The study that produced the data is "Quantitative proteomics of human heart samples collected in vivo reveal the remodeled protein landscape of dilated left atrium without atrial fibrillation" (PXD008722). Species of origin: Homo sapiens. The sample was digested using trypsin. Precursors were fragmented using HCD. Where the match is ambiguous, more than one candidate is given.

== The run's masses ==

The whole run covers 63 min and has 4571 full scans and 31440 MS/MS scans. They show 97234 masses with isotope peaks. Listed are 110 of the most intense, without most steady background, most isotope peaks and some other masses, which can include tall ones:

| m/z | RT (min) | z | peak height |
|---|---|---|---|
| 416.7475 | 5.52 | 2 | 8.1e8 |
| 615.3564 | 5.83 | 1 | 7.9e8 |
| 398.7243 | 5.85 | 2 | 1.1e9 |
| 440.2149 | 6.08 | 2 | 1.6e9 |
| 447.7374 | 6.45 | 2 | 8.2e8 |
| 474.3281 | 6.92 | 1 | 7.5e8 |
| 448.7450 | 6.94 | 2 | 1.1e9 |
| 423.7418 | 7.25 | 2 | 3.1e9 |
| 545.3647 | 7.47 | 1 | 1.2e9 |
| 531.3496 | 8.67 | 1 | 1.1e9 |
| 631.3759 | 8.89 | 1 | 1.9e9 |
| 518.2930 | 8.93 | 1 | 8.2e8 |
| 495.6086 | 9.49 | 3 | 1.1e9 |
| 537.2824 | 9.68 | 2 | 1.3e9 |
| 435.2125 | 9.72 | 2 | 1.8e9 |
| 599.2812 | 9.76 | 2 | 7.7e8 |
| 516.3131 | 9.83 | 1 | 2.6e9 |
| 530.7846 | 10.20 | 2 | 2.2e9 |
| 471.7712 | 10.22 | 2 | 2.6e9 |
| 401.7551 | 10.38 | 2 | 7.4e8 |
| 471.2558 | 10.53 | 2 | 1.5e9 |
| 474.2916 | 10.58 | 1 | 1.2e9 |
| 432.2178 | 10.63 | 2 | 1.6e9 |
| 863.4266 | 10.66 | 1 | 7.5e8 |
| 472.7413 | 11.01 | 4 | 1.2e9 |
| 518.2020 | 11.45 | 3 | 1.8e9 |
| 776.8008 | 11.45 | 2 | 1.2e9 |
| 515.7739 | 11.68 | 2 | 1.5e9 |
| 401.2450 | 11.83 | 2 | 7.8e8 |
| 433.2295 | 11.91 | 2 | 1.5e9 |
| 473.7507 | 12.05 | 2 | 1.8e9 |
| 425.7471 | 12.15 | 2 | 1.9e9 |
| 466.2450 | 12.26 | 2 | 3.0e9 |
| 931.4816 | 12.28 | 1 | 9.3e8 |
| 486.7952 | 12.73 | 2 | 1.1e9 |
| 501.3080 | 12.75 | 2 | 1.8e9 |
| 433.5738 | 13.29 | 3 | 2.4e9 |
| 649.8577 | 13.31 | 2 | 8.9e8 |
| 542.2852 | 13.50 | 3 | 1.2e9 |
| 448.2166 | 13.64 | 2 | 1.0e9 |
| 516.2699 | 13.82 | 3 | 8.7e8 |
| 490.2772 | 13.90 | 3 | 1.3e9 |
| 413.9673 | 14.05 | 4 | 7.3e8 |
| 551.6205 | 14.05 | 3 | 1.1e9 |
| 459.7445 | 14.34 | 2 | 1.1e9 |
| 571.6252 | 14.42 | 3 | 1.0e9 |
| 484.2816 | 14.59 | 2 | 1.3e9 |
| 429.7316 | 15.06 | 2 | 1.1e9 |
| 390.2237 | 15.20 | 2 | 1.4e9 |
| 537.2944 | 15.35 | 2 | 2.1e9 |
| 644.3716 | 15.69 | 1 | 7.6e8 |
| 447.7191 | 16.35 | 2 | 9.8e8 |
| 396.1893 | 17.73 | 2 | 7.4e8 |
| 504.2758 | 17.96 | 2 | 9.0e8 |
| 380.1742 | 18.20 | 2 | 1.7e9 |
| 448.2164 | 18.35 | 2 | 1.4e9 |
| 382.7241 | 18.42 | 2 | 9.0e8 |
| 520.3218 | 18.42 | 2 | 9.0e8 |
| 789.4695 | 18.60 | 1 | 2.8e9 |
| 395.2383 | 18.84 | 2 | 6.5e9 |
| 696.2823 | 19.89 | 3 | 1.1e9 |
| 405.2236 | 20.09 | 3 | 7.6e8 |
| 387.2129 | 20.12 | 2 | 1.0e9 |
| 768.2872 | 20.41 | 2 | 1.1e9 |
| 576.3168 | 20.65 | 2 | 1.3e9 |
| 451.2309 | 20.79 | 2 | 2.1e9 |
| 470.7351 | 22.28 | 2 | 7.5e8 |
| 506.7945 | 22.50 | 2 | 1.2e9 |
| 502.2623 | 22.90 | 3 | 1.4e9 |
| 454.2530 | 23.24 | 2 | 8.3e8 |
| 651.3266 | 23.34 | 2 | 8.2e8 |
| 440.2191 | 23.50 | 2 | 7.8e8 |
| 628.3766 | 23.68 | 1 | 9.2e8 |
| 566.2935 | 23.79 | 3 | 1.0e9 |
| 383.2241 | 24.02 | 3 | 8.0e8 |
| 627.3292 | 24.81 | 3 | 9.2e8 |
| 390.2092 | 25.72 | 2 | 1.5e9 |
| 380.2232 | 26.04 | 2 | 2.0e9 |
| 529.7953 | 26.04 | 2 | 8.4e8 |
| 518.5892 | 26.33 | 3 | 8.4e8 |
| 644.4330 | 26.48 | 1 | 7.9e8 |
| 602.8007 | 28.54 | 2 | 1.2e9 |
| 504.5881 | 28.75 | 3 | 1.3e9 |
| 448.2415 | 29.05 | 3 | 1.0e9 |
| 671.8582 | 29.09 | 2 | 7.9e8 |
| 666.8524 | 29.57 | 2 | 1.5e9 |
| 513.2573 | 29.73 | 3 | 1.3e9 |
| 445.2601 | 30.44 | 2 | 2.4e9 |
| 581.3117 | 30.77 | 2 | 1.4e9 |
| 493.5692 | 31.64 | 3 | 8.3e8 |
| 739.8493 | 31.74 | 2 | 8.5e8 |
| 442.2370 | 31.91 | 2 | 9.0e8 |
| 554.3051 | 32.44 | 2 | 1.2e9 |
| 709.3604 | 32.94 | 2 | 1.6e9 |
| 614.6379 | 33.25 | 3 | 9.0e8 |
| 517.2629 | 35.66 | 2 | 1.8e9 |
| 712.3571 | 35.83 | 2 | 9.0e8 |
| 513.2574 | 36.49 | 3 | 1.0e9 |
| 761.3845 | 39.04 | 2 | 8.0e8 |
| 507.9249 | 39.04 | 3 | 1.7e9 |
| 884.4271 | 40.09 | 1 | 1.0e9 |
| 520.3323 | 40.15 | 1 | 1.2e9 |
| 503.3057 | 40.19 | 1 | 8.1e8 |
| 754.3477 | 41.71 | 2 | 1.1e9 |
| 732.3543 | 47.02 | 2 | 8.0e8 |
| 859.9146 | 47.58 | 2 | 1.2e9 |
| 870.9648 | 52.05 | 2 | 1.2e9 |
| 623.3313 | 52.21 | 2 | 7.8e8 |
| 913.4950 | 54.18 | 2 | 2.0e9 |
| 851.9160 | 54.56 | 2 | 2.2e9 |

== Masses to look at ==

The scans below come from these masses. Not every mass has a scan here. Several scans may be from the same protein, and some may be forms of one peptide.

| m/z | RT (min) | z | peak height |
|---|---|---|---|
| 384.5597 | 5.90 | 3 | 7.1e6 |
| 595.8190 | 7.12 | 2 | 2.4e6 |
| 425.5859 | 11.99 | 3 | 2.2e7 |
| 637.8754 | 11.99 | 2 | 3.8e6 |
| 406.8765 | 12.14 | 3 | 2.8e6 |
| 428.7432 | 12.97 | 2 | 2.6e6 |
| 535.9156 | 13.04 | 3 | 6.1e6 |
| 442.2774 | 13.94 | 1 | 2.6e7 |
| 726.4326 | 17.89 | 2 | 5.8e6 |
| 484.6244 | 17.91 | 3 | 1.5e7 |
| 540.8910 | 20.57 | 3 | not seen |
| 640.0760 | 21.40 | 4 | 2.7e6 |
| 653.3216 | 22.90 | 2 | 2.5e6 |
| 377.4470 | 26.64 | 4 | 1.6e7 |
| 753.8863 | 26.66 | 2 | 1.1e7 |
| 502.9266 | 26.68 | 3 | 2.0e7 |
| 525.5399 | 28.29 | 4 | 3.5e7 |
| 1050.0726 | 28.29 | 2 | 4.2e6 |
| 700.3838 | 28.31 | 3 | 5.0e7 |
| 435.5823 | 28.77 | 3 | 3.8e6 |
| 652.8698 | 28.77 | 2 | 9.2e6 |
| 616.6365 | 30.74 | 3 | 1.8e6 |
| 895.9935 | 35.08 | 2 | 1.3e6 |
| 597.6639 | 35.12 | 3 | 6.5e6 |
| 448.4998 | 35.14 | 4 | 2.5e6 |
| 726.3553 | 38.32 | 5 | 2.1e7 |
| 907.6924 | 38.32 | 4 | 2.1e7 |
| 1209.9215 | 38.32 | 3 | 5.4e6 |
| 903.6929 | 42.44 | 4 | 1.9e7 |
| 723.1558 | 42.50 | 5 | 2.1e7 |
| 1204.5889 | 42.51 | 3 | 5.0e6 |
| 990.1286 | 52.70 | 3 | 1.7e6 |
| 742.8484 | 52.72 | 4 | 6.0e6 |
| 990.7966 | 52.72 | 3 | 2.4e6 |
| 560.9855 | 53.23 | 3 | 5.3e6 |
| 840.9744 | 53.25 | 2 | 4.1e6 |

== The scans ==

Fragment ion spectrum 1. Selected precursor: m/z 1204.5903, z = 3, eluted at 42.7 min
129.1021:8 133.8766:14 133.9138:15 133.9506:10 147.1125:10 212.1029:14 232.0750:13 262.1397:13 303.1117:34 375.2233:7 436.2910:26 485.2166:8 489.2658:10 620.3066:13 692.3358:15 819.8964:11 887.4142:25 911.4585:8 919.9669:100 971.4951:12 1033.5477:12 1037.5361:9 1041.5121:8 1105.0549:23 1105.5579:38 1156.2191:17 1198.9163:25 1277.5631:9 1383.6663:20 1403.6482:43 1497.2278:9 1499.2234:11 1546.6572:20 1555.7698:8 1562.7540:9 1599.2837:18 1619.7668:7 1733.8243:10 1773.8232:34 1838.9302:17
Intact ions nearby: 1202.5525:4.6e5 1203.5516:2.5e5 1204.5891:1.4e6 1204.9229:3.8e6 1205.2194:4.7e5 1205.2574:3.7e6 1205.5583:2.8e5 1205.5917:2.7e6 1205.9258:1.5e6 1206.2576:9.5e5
Ions assigned:
147.1125: y1 +K
262.1397: y2 +D
375.2233: y3 +L
489.2658: y4 +N
620.3066: y5 +M
1403.6482: y13
1838.9302: y17
919.9669: y17^2
1033.5477: y19^2 +KV
232.0750: b2 +AC[Carbamidomethyl]
303.1117: b3 +A
1277.5631: b11
1546.6572: b14 +PGD
1773.8232: b16 +KV
887.4142: b16^2
1105.0549: b20^2
129.1021: y1-H2O
911.4585: y17-NH3^2
485.2166: b5-H2O
1198.9163: prec-NH3^3
212.1029: int(PN)
436.2910: int(PPIK)
1105.5579: b20^2 iso1
Suggested sequence: AC[Carbamidomethyl]ALSIEESC[Carbamidomethyl]RPGDKVPPIKPNAGEESVMNLDK (90%)
Source protein: Succinate dehydrogenase [ubiquinone] flavoprotein subunit, mitochondrial (SDHA, P31040)

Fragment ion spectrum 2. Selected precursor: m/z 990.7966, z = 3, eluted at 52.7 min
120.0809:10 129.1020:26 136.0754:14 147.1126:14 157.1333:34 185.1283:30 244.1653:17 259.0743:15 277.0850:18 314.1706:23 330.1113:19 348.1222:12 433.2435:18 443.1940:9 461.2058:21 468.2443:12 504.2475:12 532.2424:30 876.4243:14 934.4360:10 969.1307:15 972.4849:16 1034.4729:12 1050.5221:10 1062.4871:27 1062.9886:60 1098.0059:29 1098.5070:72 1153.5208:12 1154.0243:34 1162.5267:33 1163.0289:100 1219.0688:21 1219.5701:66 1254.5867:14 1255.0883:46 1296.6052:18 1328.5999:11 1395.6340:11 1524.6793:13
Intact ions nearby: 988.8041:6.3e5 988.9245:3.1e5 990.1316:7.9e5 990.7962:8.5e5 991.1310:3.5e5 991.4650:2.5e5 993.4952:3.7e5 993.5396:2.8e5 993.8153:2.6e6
Ions assigned:
147.1126: y1 +K
1050.5221: y8
1395.6340: y11 +TED
1524.6793: y12 +E
876.4243: y14^2 +VK
1062.4871: y18^2
1098.0059: y19^2 +A
1162.5267: y20^2 +E
1219.0688: y21^2 +I
1254.5867: y22^2 +A
185.1283: b2 +AL
314.1706: b3 +E
461.2058: b4 +M[Oxidation]
532.2424: b5 +A
129.1020: y1-H2O
1153.5208: y20-H2O^2
1154.0243: y20-NH3^2
443.1940: b4-H2O
468.2443: b5-CH4SO
157.1333: a2
504.2475: a5
330.1113: int(EM[Oxidation]A-H2O)
348.1222: int(EM[Oxidation]A)
120.0809: Imm-F
1062.9886: y18^2 iso1
1098.5070: y19^2 iso1
1163.0289: y20^2 iso1
1219.5701: y21^2 iso1
1255.0883: y22^2 iso1
Suggested sequence: ALEM[Oxidation]AIEAGAEDVKETEDEEERNVFK isolated at M+2 (90%)
Source protein: Translational activator of cytochrome c oxidase 1 (TACO1, Q9BSH4)

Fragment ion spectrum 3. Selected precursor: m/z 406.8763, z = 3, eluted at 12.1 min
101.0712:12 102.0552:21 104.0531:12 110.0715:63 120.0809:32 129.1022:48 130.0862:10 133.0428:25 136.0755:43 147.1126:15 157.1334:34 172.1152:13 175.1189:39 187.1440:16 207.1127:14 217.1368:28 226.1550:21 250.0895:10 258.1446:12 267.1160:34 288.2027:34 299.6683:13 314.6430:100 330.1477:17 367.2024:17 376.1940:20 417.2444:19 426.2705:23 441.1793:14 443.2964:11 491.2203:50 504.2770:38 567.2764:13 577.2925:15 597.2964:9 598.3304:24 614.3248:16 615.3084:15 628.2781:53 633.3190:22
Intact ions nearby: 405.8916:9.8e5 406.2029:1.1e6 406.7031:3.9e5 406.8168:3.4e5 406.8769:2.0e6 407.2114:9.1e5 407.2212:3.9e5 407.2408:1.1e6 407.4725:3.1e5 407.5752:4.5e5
Ions assigned:
175.1189: y1 +R
288.2027: y2 +I
417.2444: y3 +E
504.2770: y4 +S
633.3190: y5 +E
226.1550: b2 +KP
426.2705: b4 +TV
615.3084: y5-H2O
102.0552: Imm-E
133.0428: Imm-C(cam)
Suggested sequence: KPTVC[Carbamidomethyl]ESEIR (99%)
Source protein: Striated muscle preferentially expressed protein kinase (SPEG, Q15772)

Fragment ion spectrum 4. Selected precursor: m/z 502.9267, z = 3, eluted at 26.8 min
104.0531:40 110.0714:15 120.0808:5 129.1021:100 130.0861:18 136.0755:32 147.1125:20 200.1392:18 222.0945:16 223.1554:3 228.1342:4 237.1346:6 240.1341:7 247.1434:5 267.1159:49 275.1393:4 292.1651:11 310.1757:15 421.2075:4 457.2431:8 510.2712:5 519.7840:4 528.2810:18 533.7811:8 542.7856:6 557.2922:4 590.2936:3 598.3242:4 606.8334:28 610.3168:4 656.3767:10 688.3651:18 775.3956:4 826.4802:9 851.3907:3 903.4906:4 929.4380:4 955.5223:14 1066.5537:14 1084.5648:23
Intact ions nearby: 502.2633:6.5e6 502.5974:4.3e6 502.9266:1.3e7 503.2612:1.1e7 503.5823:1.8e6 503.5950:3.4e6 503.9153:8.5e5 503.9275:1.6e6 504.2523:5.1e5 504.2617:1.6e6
Ions assigned:
147.1125: y1 +K
310.1757: y2 +Y
457.2431: y3 +F
528.2810: y4 +A
656.3767: y5 +K
826.4802: y7 +GL
955.5223: y8 +E
1084.5648: y9 +E
542.7856: y9^2
606.8334: y10^2 +K
688.3651: y11^2 +Y
851.3907: b7
129.1021: y1-H2O
130.0861: y1-NH3
292.1651: y2-H2O
510.2712: y4-H2O
1066.5537: y9-H2O
533.7811: y9-H2O^2
598.3242: y10-NH3^2
590.2936: b10-H2O^2
267.1159: a2
200.1392: int(KA)
421.2075: int(YKE)
104.0531: Imm-M
120.0808: Imm-F
136.0755: Imm-Y
Suggested sequence: MYKEEGLKAFYK (99%)
Source protein: Solute carrier family 25 member 3 (SLC25A3, Q00325)

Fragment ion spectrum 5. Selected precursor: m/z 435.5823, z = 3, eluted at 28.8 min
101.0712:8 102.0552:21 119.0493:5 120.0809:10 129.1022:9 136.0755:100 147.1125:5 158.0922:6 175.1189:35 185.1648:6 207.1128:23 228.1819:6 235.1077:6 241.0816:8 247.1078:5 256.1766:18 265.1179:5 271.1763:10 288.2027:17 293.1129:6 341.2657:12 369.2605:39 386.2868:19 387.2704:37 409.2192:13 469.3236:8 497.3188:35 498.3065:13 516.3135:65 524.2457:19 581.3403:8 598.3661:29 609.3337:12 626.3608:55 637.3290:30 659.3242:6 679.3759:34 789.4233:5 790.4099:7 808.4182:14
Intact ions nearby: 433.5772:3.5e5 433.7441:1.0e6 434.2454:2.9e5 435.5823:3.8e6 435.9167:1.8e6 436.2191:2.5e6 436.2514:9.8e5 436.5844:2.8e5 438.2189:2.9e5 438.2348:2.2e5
Ions assigned:
175.1189: y1 +R
288.2027: y2 +L
387.2704: y3 +V
516.3135: y4 +E
679.3759: y5 +Y
808.4182: y6 +E
256.1766: b2 +RV
369.2605: b3 +L
497.3188: b4 +Q
626.3608: b5 +E
789.4233: b6 +Y
158.0922: y1-NH3
271.1763: y2-NH3
498.3065: y4-H2O
790.4099: y6-H2O
120.0809: b2-NH3^2
609.3337: b5-NH3
228.1819: a2
341.2657: a3
469.3236: a4
598.3661: a5
265.1179: int(EY-CO)
293.1129: int(EY)
101.0712: Imm-Q
102.0552: Imm-E
136.0755: Imm-Y
Suggested sequence: RVLQEYEVLR (99%)
Source protein: Striated muscle preferentially expressed protein kinase (SPEG, Q15772)

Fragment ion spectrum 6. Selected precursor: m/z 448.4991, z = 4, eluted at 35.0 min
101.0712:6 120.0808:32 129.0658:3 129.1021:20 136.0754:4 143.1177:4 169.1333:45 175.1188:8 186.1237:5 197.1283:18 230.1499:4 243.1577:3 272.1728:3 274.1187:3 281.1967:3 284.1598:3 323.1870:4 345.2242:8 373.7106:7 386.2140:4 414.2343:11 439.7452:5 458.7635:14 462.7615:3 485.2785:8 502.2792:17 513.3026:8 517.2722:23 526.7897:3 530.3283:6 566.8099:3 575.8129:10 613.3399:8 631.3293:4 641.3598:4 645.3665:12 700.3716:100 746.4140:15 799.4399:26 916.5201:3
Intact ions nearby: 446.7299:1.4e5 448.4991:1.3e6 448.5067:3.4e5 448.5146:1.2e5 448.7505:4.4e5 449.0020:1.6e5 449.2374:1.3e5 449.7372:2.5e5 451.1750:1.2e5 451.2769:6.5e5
Ions assigned:
175.1188: y1 +R
345.2242: y3 +AV
517.2722: y5 +GD
645.3665: y6 +K
323.1870: y6^2
746.4140: y7 +T
373.7106: y7^2
916.5201: y9 +GL
458.7635: y9^2
502.2792: y10^2 +S
575.8129: y11^2 +F
186.1237: b2 +GK
414.2343: b4 +LD
513.3026: b5 +V
641.3598: b6 +Q
566.8099: y11-H2O^2
631.3293: y12-NH3^2
281.1967: b3-H2O
230.1499: int(TK)
101.0712: Imm-Q
120.0808: Imm-F
Suggested sequence: GKLDVQFSGLTKGDAVR (99%)
Source protein: Filamin-A (FLNA, P21333)

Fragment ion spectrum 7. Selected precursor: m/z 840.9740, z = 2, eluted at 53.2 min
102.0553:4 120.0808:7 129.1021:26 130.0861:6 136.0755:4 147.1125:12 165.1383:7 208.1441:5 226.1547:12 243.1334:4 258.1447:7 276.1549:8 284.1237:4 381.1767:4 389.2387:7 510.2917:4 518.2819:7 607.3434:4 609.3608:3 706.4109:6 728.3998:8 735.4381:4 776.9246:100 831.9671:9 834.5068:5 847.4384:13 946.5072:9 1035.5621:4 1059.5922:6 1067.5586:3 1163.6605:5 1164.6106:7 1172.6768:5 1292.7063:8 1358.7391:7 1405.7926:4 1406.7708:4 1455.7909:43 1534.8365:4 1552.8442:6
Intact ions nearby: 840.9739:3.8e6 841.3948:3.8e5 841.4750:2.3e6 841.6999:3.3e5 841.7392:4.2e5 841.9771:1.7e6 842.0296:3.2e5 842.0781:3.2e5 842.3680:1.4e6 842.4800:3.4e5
Ions assigned:
147.1125: y1 +K
276.1549: y2 +E
389.2387: y3 +L
518.2819: y4 +E
847.4384: y7 +SLE
946.5072: y8 +V
1059.5922: y9 +L
1172.6768: y10 +L
1358.7391: y12 +GE
1455.7909: y13 +P
728.3998: y13^2
1552.8442: y14 +P
776.9246: y14^2
226.1547: b2 +KP
735.4381: b7
834.5068: b8 +V
1163.6605: b11 +SLE
1292.7063: b12 +E
1405.7926: b13 +L
1534.8365: b14 +E
129.1021: y1-H2O
130.0861: y1-NH3
258.1447: y2-H2O
208.1441: b2-H2O
831.9671: prec-H2O^2
243.1334: int(EL)
284.1237: int(PGE)
381.1767: int(PPGE)
510.2917: int(PGELL)
607.3434: int(PPGELL)
609.3608: int(PGELLV)
102.0553: Imm-E
Suggested sequence: KPPGELLVSLEELEK (99%)
Source protein: Intermembrane lipid transfer protein VPS13A (VPS13A, Q96RL7)

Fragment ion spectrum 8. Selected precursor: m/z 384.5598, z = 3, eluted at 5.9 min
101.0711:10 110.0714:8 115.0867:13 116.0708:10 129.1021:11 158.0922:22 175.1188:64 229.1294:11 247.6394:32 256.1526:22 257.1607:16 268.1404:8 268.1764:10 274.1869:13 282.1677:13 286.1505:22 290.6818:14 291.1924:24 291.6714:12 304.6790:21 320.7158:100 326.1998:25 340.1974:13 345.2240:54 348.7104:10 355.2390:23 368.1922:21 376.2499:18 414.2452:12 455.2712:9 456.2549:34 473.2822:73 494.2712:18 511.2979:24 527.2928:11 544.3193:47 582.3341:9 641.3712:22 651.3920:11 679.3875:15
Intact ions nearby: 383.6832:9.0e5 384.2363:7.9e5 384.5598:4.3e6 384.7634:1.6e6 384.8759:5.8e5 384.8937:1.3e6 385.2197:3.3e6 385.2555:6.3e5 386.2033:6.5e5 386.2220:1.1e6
Ions assigned:
175.1188: y1 +R
274.1869: y2 +V
345.2240: y3 +A
473.2822: y4 +Q
544.3193: y5 +A
641.3712: y6 +P
414.2452: b3 +KRE
511.2979: b4 +P
256.1526: b4^2
304.6790: b5^2 +P
679.3875: b6 +A
340.1974: b6^2
158.0922: y1-NH3
257.1607: y2-NH3
455.2712: y4-H2O
456.2549: y4-NH3
527.2928: y5-NH3
268.1764: b2-NH3
494.2712: b4-NH3
247.6394: b4-NH3^2
651.3920: a6
268.1404: int(RE-H2O)
286.1505: int(RE)
368.1922: int(PAQA)
101.0711: Imm-Q
Suggested sequence: KREPPAQAVR (99%)
Source protein: Striated muscle preferentially expressed protein kinase (SPEG, Q15772)

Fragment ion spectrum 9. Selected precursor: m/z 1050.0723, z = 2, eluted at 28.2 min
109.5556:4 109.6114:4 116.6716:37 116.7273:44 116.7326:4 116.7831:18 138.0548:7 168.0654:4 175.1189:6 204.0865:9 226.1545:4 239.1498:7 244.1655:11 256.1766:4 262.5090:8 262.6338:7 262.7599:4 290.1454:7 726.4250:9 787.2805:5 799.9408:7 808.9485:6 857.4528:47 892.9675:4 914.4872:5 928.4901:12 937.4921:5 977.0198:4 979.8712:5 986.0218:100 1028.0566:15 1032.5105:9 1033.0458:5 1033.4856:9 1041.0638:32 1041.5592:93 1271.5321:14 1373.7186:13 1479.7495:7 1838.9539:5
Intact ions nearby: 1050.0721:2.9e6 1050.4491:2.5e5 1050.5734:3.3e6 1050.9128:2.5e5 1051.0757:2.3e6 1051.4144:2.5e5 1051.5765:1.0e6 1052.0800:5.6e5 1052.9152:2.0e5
Ions assigned:
244.1655: y2 +PK
1373.7186: y13
256.1766: b2 +VR
726.4250: b6
799.9408: b14^2
857.4528: b15^2 +D
892.9675: b16^2 +A
928.4901: b17^2 +A
977.0198: b18^2 +P
226.1545: y2-H2O
239.1498: b2-NH3
1838.9539: b17-NH3
1041.0638: prec-H2O^2
1041.5592: prec-NH3^2
Suggested sequence: VRIQTQPGYANTLRDAAPK (90%)
Source protein: Solute carrier family 25 member 3 (SLC25A3, Q00325)

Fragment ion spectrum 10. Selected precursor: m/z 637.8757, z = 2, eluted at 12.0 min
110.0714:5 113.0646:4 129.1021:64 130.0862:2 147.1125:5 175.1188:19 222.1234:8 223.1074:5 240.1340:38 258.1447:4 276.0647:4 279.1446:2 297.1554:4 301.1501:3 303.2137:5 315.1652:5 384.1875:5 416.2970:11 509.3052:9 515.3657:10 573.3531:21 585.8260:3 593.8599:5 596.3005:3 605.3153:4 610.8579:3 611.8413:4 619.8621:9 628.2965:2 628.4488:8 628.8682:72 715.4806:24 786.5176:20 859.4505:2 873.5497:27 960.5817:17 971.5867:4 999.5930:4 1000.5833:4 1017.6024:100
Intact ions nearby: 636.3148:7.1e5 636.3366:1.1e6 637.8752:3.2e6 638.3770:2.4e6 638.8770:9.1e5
Ions assigned:
175.1188: y1 +R
303.2137: y2 +K
416.2970: y3 +L
515.3657: y4 +V
628.4488: y5 +L
715.4806: y6 +S
786.5176: y7 +A
873.5497: y8 +S
960.5817: y9 +S
1017.6024: y10 +G
509.3052: y10^2
573.3531: y11^2 +K
258.1447: b2 +EK
315.1652: b3 +G
859.4505: b9
999.5930: y10-H2O
1000.5833: y10-NH3
240.1340: b2-H2O
297.1554: b3-H2O
384.1875: b4-H2O
628.8682: prec-H2O^2
Suggested sequence: EKGSSASLVLKR (99%)
Source protein: Solute carrier family 25 member 3 (SLC25A3, Q00325)

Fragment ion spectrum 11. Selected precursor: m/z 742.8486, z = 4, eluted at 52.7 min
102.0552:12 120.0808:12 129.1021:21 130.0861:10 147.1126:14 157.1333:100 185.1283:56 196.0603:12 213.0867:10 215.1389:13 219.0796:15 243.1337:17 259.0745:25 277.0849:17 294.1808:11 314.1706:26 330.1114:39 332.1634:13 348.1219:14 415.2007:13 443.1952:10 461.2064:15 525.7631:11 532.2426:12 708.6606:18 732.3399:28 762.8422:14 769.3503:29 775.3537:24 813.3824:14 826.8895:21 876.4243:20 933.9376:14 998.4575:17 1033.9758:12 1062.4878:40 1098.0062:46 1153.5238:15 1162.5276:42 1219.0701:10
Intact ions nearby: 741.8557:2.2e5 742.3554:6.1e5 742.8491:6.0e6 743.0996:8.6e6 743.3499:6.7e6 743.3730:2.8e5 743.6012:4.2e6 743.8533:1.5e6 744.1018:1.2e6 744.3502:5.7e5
Ions assigned:
147.1126: y1 +K
294.1808: y2 +F
525.7631: y8^2
762.8422: y12^2
826.8895: y13^2 +K
876.4243: y14^2 +V
933.9376: y15^2 +D
998.4575: y16^2 +E
1033.9758: y17^2 +A
1062.4878: y18^2 +G
708.6606: y18^3
1098.0062: y19^2 +A
732.3399: y19^3
1162.5276: y20^2 +E
775.3537: y20^3
1219.0701: y21^2 +I
185.1283: b2 +AL
314.1706: b3 +E
461.2064: b4 +M[Oxidation]
532.2426: b5 +A
129.1021: y1-H2O
130.0861: y1-NH3
1153.5238: y20-H2O^2
443.1952: b4-H2O
157.1333: a2
215.1389: int(LE-CO)
219.0796: int(M[Oxidation]A)
243.1337: int(LE)
259.0745: int(EM[Oxidation]-H2O)
277.0849: int(EM[Oxidation])
330.1114: int(EM[Oxidation]A-H2O)
332.1634: int(M[Oxidation]AI)
348.1219: int(EM[Oxidation]A)
102.0552: Imm-E
120.0808: Imm-F
Suggested sequence: ALEM[Oxidation]AIEAGAEDVKETEDEEERNVFK (99%)
Source protein: Translational activator of cytochrome c oxidase 1 (TACO1, Q9BSH4)

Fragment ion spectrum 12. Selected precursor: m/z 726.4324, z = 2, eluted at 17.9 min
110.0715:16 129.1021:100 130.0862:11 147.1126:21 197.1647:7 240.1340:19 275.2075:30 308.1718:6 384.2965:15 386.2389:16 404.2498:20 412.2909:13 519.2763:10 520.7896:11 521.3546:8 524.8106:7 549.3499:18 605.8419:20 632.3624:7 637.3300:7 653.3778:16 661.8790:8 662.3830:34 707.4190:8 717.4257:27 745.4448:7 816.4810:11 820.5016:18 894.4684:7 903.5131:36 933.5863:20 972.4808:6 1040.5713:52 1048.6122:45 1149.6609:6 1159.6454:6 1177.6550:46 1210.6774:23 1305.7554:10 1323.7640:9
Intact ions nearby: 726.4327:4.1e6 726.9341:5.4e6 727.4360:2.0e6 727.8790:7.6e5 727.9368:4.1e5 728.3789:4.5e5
Ions assigned:
147.1126: y1 +K
275.2075: y2 +K
404.2498: y3 +E
519.2763: y4 +D
632.3624: y5 +L
745.4448: y6 +L
816.4810: y7 +A
903.5131: y8 +S
1040.5713: y9 +H
520.7896: y9^2
1210.6774: y11 +GI
605.8419: y11^2
1323.7640: y12 +L
662.3830: y12^2
412.2909: b4
549.3499: b5 +H
707.4190: b7 +SA
820.5016: b8 +L
933.5863: b9 +L
1048.6122: b10 +D
524.8106: b10^2
1177.6550: b11 +E
1305.7554: b12 +K
653.3778: b12^2
129.1021: y1-H2O
130.0862: y1-NH3
386.2389: y3-H2O
1159.6454: b11-H2O
384.2965: a4
521.3546: a5
1149.6609: a11
717.4257: prec-H2O^2
308.1718: int(GIH)
110.0715: Imm-H
Suggested sequence: KLGIHSALLDEKK (99%)
Source protein: Glutaredoxin-related protein 5, mitochondrial (GLRX5, Q86SX6)

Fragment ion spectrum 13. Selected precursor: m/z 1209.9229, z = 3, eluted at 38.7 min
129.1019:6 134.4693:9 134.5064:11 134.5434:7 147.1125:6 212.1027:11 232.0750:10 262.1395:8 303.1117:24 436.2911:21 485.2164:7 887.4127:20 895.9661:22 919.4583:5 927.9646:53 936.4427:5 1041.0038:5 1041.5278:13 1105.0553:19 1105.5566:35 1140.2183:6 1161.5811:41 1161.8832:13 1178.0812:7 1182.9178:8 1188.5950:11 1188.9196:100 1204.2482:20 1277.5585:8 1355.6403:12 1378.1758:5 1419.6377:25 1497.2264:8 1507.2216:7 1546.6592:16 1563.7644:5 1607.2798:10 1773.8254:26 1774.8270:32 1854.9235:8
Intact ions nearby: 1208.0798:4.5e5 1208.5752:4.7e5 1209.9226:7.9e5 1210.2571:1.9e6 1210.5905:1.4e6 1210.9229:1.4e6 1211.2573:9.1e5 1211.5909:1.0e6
Against scan 1, this peptide measures about 16.00 Da heavier. Recurring here: scan 1's b3, b11, b14, b16, b16^2, b20^2, y1 and y2. Shifted by that mass, divided by the ion's charge: that scan's y13 to 1419.6377, y17 to 1854.9235, y17^2 to 927.9646.
Ions assigned:
147.1125: y1 +K
262.1395: y2 +D
1419.6377: y13
1854.9235: y17
927.9646: y17^2
232.0750: b2 +AC[Carbamidomethyl]
303.1117: b3 +A
1277.5585: b11
1546.6592: b14 +PGD
1773.8254: b16 +KV
887.4127: b16^2
1041.0038: b19^2 +PPI
1105.0553: b20^2 +K
129.1019: y1-H2O
1355.6403: y13-CH4SO
895.9661: y17-CH4SO^2
919.4583: y17-NH3^2
485.2164: b5-H2O
1204.2482: prec-NH3^3
212.1027: int(PN)
436.2911: int(PPIK)
1105.5566: b20^2 iso1
1774.8270: b16 iso1
Suggested sequence: AC[Carbamidomethyl]ALSIEESC[Carbamidomethyl]RPGDKVPPIKPNAGEESVM[Oxidation]NLDK (90%)
Source protein: Succinate dehydrogenase [ubiquinone] flavoprotein subunit, mitochondrial (SDHA, P31040)

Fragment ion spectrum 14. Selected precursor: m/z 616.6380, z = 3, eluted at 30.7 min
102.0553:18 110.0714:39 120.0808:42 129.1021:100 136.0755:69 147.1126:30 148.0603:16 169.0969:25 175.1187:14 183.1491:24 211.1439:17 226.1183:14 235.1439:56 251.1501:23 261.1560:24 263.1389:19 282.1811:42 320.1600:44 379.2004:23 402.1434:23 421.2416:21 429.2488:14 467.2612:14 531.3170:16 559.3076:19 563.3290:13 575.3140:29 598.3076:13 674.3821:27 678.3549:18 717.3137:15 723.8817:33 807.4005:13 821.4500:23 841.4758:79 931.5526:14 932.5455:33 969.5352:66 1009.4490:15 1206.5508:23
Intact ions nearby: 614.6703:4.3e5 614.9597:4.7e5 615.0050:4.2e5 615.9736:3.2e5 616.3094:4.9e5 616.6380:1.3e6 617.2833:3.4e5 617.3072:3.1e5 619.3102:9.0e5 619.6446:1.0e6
Ions assigned:
147.1126: y1 +K
261.1560: y2 +N
575.3140: y5 +AKD
674.3821: y6 +V
821.4500: y7 +F
723.8817: y13^2
402.1434: b3 +C[Trioxidation]LH
129.1021: y1-H2O
282.1811: int(PLA)
102.0553: Imm-E
110.0714: Imm-H
120.0808: Imm-F
Suggested sequence: C[Trioxidation]LHPLANETFVAKDNK (40%); else none of these (60%)
Source protein: Isoform 5 of Four and a half LIM domains protein 1 (FHL1, Q13642-5) (or a close relative), if the peptide is right

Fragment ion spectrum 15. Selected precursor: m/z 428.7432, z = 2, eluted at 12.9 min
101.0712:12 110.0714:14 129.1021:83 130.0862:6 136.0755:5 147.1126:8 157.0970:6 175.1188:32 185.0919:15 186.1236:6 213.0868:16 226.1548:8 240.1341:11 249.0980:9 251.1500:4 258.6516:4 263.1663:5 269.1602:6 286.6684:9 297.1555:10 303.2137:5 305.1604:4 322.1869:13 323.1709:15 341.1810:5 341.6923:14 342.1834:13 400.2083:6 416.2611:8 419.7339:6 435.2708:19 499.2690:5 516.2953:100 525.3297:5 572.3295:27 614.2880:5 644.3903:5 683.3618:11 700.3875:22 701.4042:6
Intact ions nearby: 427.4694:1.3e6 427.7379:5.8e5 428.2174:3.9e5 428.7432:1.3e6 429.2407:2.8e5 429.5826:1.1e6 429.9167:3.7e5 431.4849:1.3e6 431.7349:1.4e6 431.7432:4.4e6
Ions assigned:
175.1188: y1 +R
322.1869: y2 +F
435.2708: y3 +I
572.3295: y4 +H
286.6684: y4^2
700.3875: y5 +Q
157.0970: b2 +GV
305.1604: y2-NH3
683.3618: y5-NH3
342.1834: y5-NH3^2
129.1021: a2
419.7339: prec-H2O^2
251.1500: int(HI)
101.0712: Imm-Q
110.0714: Imm-H
Suggested sequence: GVQHIFR (99%)
Source protein: Striated muscle preferentially expressed protein kinase (SPEG, Q15772)

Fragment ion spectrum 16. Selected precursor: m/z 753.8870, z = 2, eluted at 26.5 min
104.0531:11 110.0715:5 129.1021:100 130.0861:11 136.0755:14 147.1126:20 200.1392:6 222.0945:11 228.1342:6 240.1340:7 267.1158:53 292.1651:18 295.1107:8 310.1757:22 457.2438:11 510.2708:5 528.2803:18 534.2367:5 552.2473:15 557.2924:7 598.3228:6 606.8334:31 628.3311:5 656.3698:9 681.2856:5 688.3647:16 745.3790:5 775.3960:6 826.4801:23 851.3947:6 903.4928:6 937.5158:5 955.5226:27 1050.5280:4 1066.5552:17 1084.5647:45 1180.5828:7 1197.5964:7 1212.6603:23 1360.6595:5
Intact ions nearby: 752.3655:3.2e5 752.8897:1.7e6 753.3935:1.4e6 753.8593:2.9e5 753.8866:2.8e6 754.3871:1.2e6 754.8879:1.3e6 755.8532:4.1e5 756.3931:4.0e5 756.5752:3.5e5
The same neutral mass as scan 4, at another charge and at about the same time. Shared peaks include scan 4's y3, y4, y5, y7, y8, y9, y10^2 and y11^2.
Ions assigned:
147.1126: y1 +K
310.1757: y2 +Y
457.2438: y3 +F
528.2803: y4 +A
656.3698: y5 +K
826.4801: y7 +GL
955.5226: y8 +E
1084.5647: y9 +E
1212.6603: y10 +K
606.8334: y10^2
688.3647: y11^2 +Y
295.1107: b2 +MY
552.2473: b4 +KE
681.2856: b5 +E
851.3947: b7 +GL
1050.5280: b9 +KA
1197.5964: b10 +F
1360.6595: b11 +Y
129.1021: y1-H2O
130.0861: y1-NH3
292.1651: y2-H2O
510.2708: y4-H2O
937.5158: y8-H2O
1066.5552: y9-H2O
598.3228: y10-NH3^2
534.2367: b4-H2O
267.1158: a2
745.3790: prec-NH3^2
200.1392: int(KA)
104.0531: Imm-M
136.0755: Imm-Y
Suggested sequence: MYKEEGLKAFYK (99%)
Source protein: Solute carrier family 25 member 3 (SLC25A3, Q00325)

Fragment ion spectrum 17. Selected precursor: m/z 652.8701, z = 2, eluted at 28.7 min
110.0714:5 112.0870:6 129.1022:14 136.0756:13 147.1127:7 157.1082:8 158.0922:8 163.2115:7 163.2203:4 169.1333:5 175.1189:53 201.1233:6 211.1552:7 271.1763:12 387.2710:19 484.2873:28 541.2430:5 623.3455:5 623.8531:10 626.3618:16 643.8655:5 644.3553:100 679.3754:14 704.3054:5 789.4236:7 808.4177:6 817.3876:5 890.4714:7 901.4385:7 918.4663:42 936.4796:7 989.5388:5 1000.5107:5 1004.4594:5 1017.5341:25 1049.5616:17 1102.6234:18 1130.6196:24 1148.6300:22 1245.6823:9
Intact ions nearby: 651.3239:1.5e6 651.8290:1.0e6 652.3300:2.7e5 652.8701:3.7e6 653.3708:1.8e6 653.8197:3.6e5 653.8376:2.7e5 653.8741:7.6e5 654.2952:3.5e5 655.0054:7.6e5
Same neutral mass as scan 5, at another charge and at about the same time. Shared peaks include that scan's b5, b6, y1, y3, y5 and y6.
Ions assigned:
175.1189: y1 +R
387.2710: y3 +VL
679.3754: y5 +YE
808.4177: y6 +E
936.4796: y7 +Q
1049.5616: y8 +L
1148.6300: y9 +V
626.3618: b5
789.4236: b6 +Y
918.4663: b7 +E
1017.5341: b8 +V
1130.6196: b9 +L
157.1082: y1-H2O
158.0922: y1-NH3
271.1763: y2-NH3
901.4385: b7-NH3
1000.5107: b8-NH3
890.4714: a7
989.5388: a8
1102.6234: a9
643.8655: prec-H2O^2
644.3553: prec-NH3^2
112.0870: Imm-R-NH3
136.0756: Imm-Y
Suggested sequence: RVLQEYEVLR (99%)
Source protein: Striated muscle preferentially expressed protein kinase (SPEG, Q15772)

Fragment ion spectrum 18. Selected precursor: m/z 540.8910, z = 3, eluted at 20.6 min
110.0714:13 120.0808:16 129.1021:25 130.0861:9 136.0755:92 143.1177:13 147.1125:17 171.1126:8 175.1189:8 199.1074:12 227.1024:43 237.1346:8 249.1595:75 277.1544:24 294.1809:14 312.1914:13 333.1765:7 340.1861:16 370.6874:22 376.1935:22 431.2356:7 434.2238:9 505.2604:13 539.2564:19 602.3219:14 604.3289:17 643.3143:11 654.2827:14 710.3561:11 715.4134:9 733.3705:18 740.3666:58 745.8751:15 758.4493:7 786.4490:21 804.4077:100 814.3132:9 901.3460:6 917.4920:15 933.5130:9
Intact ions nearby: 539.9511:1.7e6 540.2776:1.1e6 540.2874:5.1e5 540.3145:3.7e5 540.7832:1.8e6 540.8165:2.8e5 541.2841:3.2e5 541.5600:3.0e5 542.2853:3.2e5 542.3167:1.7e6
Ions assigned:
175.1189: y1 +R
376.1935: y4 +GSG
539.2564: y5 +Y
654.2827: y6 +D
814.3132: y7 +C[Carbamidomethyl]
901.3460: y8 +S
171.1126: b2 +AV
143.1177: a2
136.0755: Imm-Y
Suggested sequence: AVEEQYSC[Carbamidomethyl]DYGSGR (98%)
Source protein: Solute carrier family 25 member 3 (SLC25A3, Q00325)

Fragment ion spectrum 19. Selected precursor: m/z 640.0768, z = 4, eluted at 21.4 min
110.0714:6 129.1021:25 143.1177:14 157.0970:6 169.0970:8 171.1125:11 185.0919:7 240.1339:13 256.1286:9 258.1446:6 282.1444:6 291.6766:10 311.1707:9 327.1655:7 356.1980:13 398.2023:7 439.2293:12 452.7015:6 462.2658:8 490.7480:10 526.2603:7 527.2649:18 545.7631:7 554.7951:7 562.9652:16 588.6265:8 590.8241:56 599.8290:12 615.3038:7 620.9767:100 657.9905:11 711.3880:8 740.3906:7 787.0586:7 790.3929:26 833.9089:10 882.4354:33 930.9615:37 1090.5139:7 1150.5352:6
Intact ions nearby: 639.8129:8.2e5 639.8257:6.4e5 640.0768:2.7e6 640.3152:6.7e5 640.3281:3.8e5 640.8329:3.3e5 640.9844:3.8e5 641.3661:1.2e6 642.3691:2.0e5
Ions assigned:
291.6766: y5^2
711.3880: y6 +E
356.1980: y6^2
490.7480: y9^2 +PGD
554.7951: y10^2 +K
790.3929: y15^2
527.2649: y15^3
833.9089: y16^2 +S
882.4354: y17^2 +P
588.6265: y17^3
930.9615: y18^2 +P
620.9767: y18^3
171.1125: b2 +AV
258.1446: b3 +S
240.1339: b3-H2O
143.1177: a2
157.0970: int(SP-CO)
169.0970: int(PA)
185.0919: int(SP)
256.1286: int(SPA)
282.1444: int(PPS)
311.1707: int(PAAA)
327.1655: int(SPAA)
398.2023: int(KPGD)
439.2293: int(PAAAQ)
Suggested sequence: AVSPAAAQPPSPSSAEKPGDEPGRPR isolated at M+1 (90%)
Source protein: Striated muscle preferentially expressed protein kinase (SPEG, Q15772)

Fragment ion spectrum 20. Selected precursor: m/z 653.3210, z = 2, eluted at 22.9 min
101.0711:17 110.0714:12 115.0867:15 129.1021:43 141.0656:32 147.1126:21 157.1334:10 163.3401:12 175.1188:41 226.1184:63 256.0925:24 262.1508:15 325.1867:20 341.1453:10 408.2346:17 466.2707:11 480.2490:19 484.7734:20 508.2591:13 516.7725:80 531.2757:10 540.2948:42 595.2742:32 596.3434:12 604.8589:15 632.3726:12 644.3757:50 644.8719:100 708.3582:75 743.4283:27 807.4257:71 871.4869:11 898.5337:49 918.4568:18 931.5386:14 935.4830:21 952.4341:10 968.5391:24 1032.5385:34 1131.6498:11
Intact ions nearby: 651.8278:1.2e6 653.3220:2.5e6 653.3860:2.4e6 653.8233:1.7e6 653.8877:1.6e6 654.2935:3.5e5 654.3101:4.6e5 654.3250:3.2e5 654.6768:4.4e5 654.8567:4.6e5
Ions assigned:
147.1126: y1 +K
480.2490: y4 +M[Oxidation]SV
595.2742: y5 +D
708.3582: y6 +I
807.4257: y7 +V
935.4830: y8 +Q
1032.5385: y9 +P
516.7725: y9^2
129.1021: y1-H2O
531.2757: y5-CH4SO
743.4283: y7-CH4SO
871.4869: y8-CH4SO
918.4568: y8-NH3
968.5391: y9-CH4SO
484.7734: y9-CH4SO^2
508.2591: y9-NH3^2
141.0656: b2-H2O
256.0925: b3-H2O
325.1867: int(PQV)
341.1453: int(DPQ)
101.0711: Imm-Q
Suggested sequence: GTDPQVIDM[Oxidation]SVK (99%)
Source protein: Intermembrane lipid transfer protein VPS13A (VPS13A, Q96RL7)

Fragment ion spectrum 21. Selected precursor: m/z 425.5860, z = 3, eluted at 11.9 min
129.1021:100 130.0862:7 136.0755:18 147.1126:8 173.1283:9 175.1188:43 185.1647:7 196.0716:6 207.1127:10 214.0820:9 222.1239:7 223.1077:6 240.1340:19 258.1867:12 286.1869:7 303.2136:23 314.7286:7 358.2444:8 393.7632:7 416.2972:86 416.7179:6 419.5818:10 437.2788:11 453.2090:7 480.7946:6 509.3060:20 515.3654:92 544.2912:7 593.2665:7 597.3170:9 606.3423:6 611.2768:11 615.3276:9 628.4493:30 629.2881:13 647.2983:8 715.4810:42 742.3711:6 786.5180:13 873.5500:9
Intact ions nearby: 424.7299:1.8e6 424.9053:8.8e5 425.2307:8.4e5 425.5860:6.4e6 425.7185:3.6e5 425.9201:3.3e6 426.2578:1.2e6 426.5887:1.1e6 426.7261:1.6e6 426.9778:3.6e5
The same neutral mass as scan 10, at another charge and at about the same time. The peaks in common include that scan's y2, y3, y4, y5, y6, y7, y8 and y10^2.
Ions assigned:
175.1188: y1 +R
303.2136: y2 +K
416.2972: y3 +L
515.3654: y4 +V
258.1867: y4^2
628.4493: y5 +L
314.7286: y5^2
715.4810: y6 +S
358.2444: y6^2
786.5180: y7 +A
393.7632: y7^2
873.5500: y8 +S
437.2788: y8^2
480.7946: y9^2 +S
509.3060: y10^2 +G
647.2983: b7
286.1869: y2-NH3
240.1340: b2-H2O
629.2881: b7-H2O
742.3711: b8-H2O
419.5818: prec-H2O^3
Suggested sequence: EKGSSASLVLKR (99%)
Source protein: Solute carrier family 25 member 3 (SLC25A3, Q00325)

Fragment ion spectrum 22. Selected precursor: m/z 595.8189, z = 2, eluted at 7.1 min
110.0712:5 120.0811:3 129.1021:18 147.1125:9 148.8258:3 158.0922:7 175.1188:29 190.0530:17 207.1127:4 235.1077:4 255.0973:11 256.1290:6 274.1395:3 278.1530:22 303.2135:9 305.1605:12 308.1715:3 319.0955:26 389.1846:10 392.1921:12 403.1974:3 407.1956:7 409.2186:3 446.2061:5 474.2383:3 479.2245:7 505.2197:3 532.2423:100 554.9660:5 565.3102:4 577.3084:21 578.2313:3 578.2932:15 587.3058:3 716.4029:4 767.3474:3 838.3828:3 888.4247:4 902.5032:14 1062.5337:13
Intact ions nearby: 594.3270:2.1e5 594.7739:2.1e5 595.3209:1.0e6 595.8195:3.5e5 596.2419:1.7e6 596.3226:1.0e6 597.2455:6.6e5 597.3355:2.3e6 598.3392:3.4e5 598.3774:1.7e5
Ions assigned:
175.1188: y1 +R
303.2135: y2 +K
716.4029: y6
902.5032: y8 +SV
1062.5337: y9 +C[Carbamidomethyl]
888.4247: b8
158.0922: y1-NH3
587.3058: prec-NH3^2
Suggested sequence: KC[Carbamidomethyl]SVNLAN[Deamidated]KR (80%); else KC[Carbamidomethyl]SVN[Deamidated]LANKR (15%)
Same sequence; the site is what is uncertain.
Source protein: Isoform 5 of Four and a half LIM domains protein 1 (FHL1, Q13642-5) (or a close relative)

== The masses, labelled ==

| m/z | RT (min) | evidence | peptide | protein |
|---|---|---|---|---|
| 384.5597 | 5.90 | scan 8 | KREPPAQAVR | SPEG |
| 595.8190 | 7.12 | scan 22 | KC[Carbamidomethyl]SVNLAN[Deamidated]KR (site uncertain) | FHL1 (or a close relative) |
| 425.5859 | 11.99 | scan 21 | EKGSSASLVLKR | SLC25A3 |
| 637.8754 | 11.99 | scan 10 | EKGSSASLVLKR | SLC25A3 |
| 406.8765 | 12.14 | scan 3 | KPTVC[Carbamidomethyl]ESEIR | SPEG |
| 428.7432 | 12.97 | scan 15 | GVQHIFR | SPEG |
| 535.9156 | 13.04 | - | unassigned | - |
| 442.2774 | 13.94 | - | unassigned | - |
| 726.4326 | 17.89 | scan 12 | KLGIHSALLDEKK | GLRX5 |
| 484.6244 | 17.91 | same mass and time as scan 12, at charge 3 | KLGIHSALLDEKK | GLRX5 |
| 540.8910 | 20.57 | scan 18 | AVEEQYSC[Carbamidomethyl]DYGSGR | SLC25A3 |
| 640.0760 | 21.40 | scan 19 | AVSPAAAQPPSPSSAEKPGDEPGRPR isolated at M+1 | SPEG |
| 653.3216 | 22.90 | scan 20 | GTDPQVIDM[Oxidation]SVK | VPS13A |
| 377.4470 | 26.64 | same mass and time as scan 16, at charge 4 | MYKEEGLKAFYK | SLC25A3 |
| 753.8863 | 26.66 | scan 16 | MYKEEGLKAFYK | SLC25A3 |
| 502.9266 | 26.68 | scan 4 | MYKEEGLKAFYK | SLC25A3 |
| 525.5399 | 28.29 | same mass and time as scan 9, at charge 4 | VRIQTQPGYANTLRDAAPK | SLC25A3 |
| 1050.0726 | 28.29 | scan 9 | VRIQTQPGYANTLRDAAPK | SLC25A3 |
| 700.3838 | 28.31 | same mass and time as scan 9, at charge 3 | VRIQTQPGYANTLRDAAPK | SLC25A3 |
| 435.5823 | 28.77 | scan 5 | RVLQEYEVLR | SPEG |
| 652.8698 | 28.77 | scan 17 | RVLQEYEVLR | SPEG |
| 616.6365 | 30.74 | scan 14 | C[Trioxidation]LHPLANETFVAKDNK (only a guess) | FHL1 (or a close relative), if the peptide is right |
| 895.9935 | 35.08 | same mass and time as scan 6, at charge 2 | GKLDVQFSGLTKGDAVR | FLNA |
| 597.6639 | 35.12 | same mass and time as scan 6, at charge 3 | GKLDVQFSGLTKGDAVR | FLNA |
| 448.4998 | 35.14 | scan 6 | GKLDVQFSGLTKGDAVR | FLNA |
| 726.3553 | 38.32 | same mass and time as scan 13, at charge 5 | AC[Carbamidomethyl]ALSIEESC[Carbamidomethyl]RPGDKVPPIKPNAGEESVM[Oxidation]NLDK | SDHA |
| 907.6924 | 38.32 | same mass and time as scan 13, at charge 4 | AC[Carbamidomethyl]ALSIEESC[Carbamidomethyl]RPGDKVPPIKPNAGEESVM[Oxidation]NLDK | SDHA |
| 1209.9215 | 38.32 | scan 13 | AC[Carbamidomethyl]ALSIEESC[Carbamidomethyl]RPGDKVPPIKPNAGEESVM[Oxidation]NLDK | SDHA |
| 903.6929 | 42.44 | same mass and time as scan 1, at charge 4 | AC[Carbamidomethyl]ALSIEESC[Carbamidomethyl]RPGDKVPPIKPNAGEESVMNLDK | SDHA |
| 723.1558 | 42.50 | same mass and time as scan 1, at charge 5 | AC[Carbamidomethyl]ALSIEESC[Carbamidomethyl]RPGDKVPPIKPNAGEESVMNLDK | SDHA |
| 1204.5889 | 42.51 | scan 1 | AC[Carbamidomethyl]ALSIEESC[Carbamidomethyl]RPGDKVPPIKPNAGEESVMNLDK | SDHA |
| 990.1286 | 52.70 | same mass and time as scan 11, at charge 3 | ALEM[Oxidation]AIEAGAEDVKETEDEEERNVFK | TACO1 |
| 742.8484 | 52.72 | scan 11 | ALEM[Oxidation]AIEAGAEDVKETEDEEERNVFK | TACO1 |
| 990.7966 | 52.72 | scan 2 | ALEM[Oxidation]AIEAGAEDVKETEDEEERNVFK isolated at M+2 | TACO1 |
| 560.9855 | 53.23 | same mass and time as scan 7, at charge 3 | KPPGELLVSLEELEK | VPS13A |
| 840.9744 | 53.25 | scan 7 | KPPGELLVSLEELEK | VPS13A |

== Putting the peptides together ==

- Scans 3, 5, 8, 15, 17 and 19: 5 peptides of Striated muscle preferentially expressed protein kinase (SPEG, Q15772). These scans cover residues 547-572, 630-639, 1352-1358, 1688-1697 and 3006-3015 of its 3267 residues.
- Scans 4, 9, 10, 16, 18 and 21: 4 peptides of Solute carrier family 25 member 3 (SLC25A3, Q00325). These scans cover residues 50-63, 188-218 and 294-305 of its 362 residues.
- Scans 7 and 20: 2 peptides of Intermembrane lipid transfer protein VPS13A (VPS13A, Q96RL7). These scans cover residues 377-391 and 1636-1647 of its 3174 residues.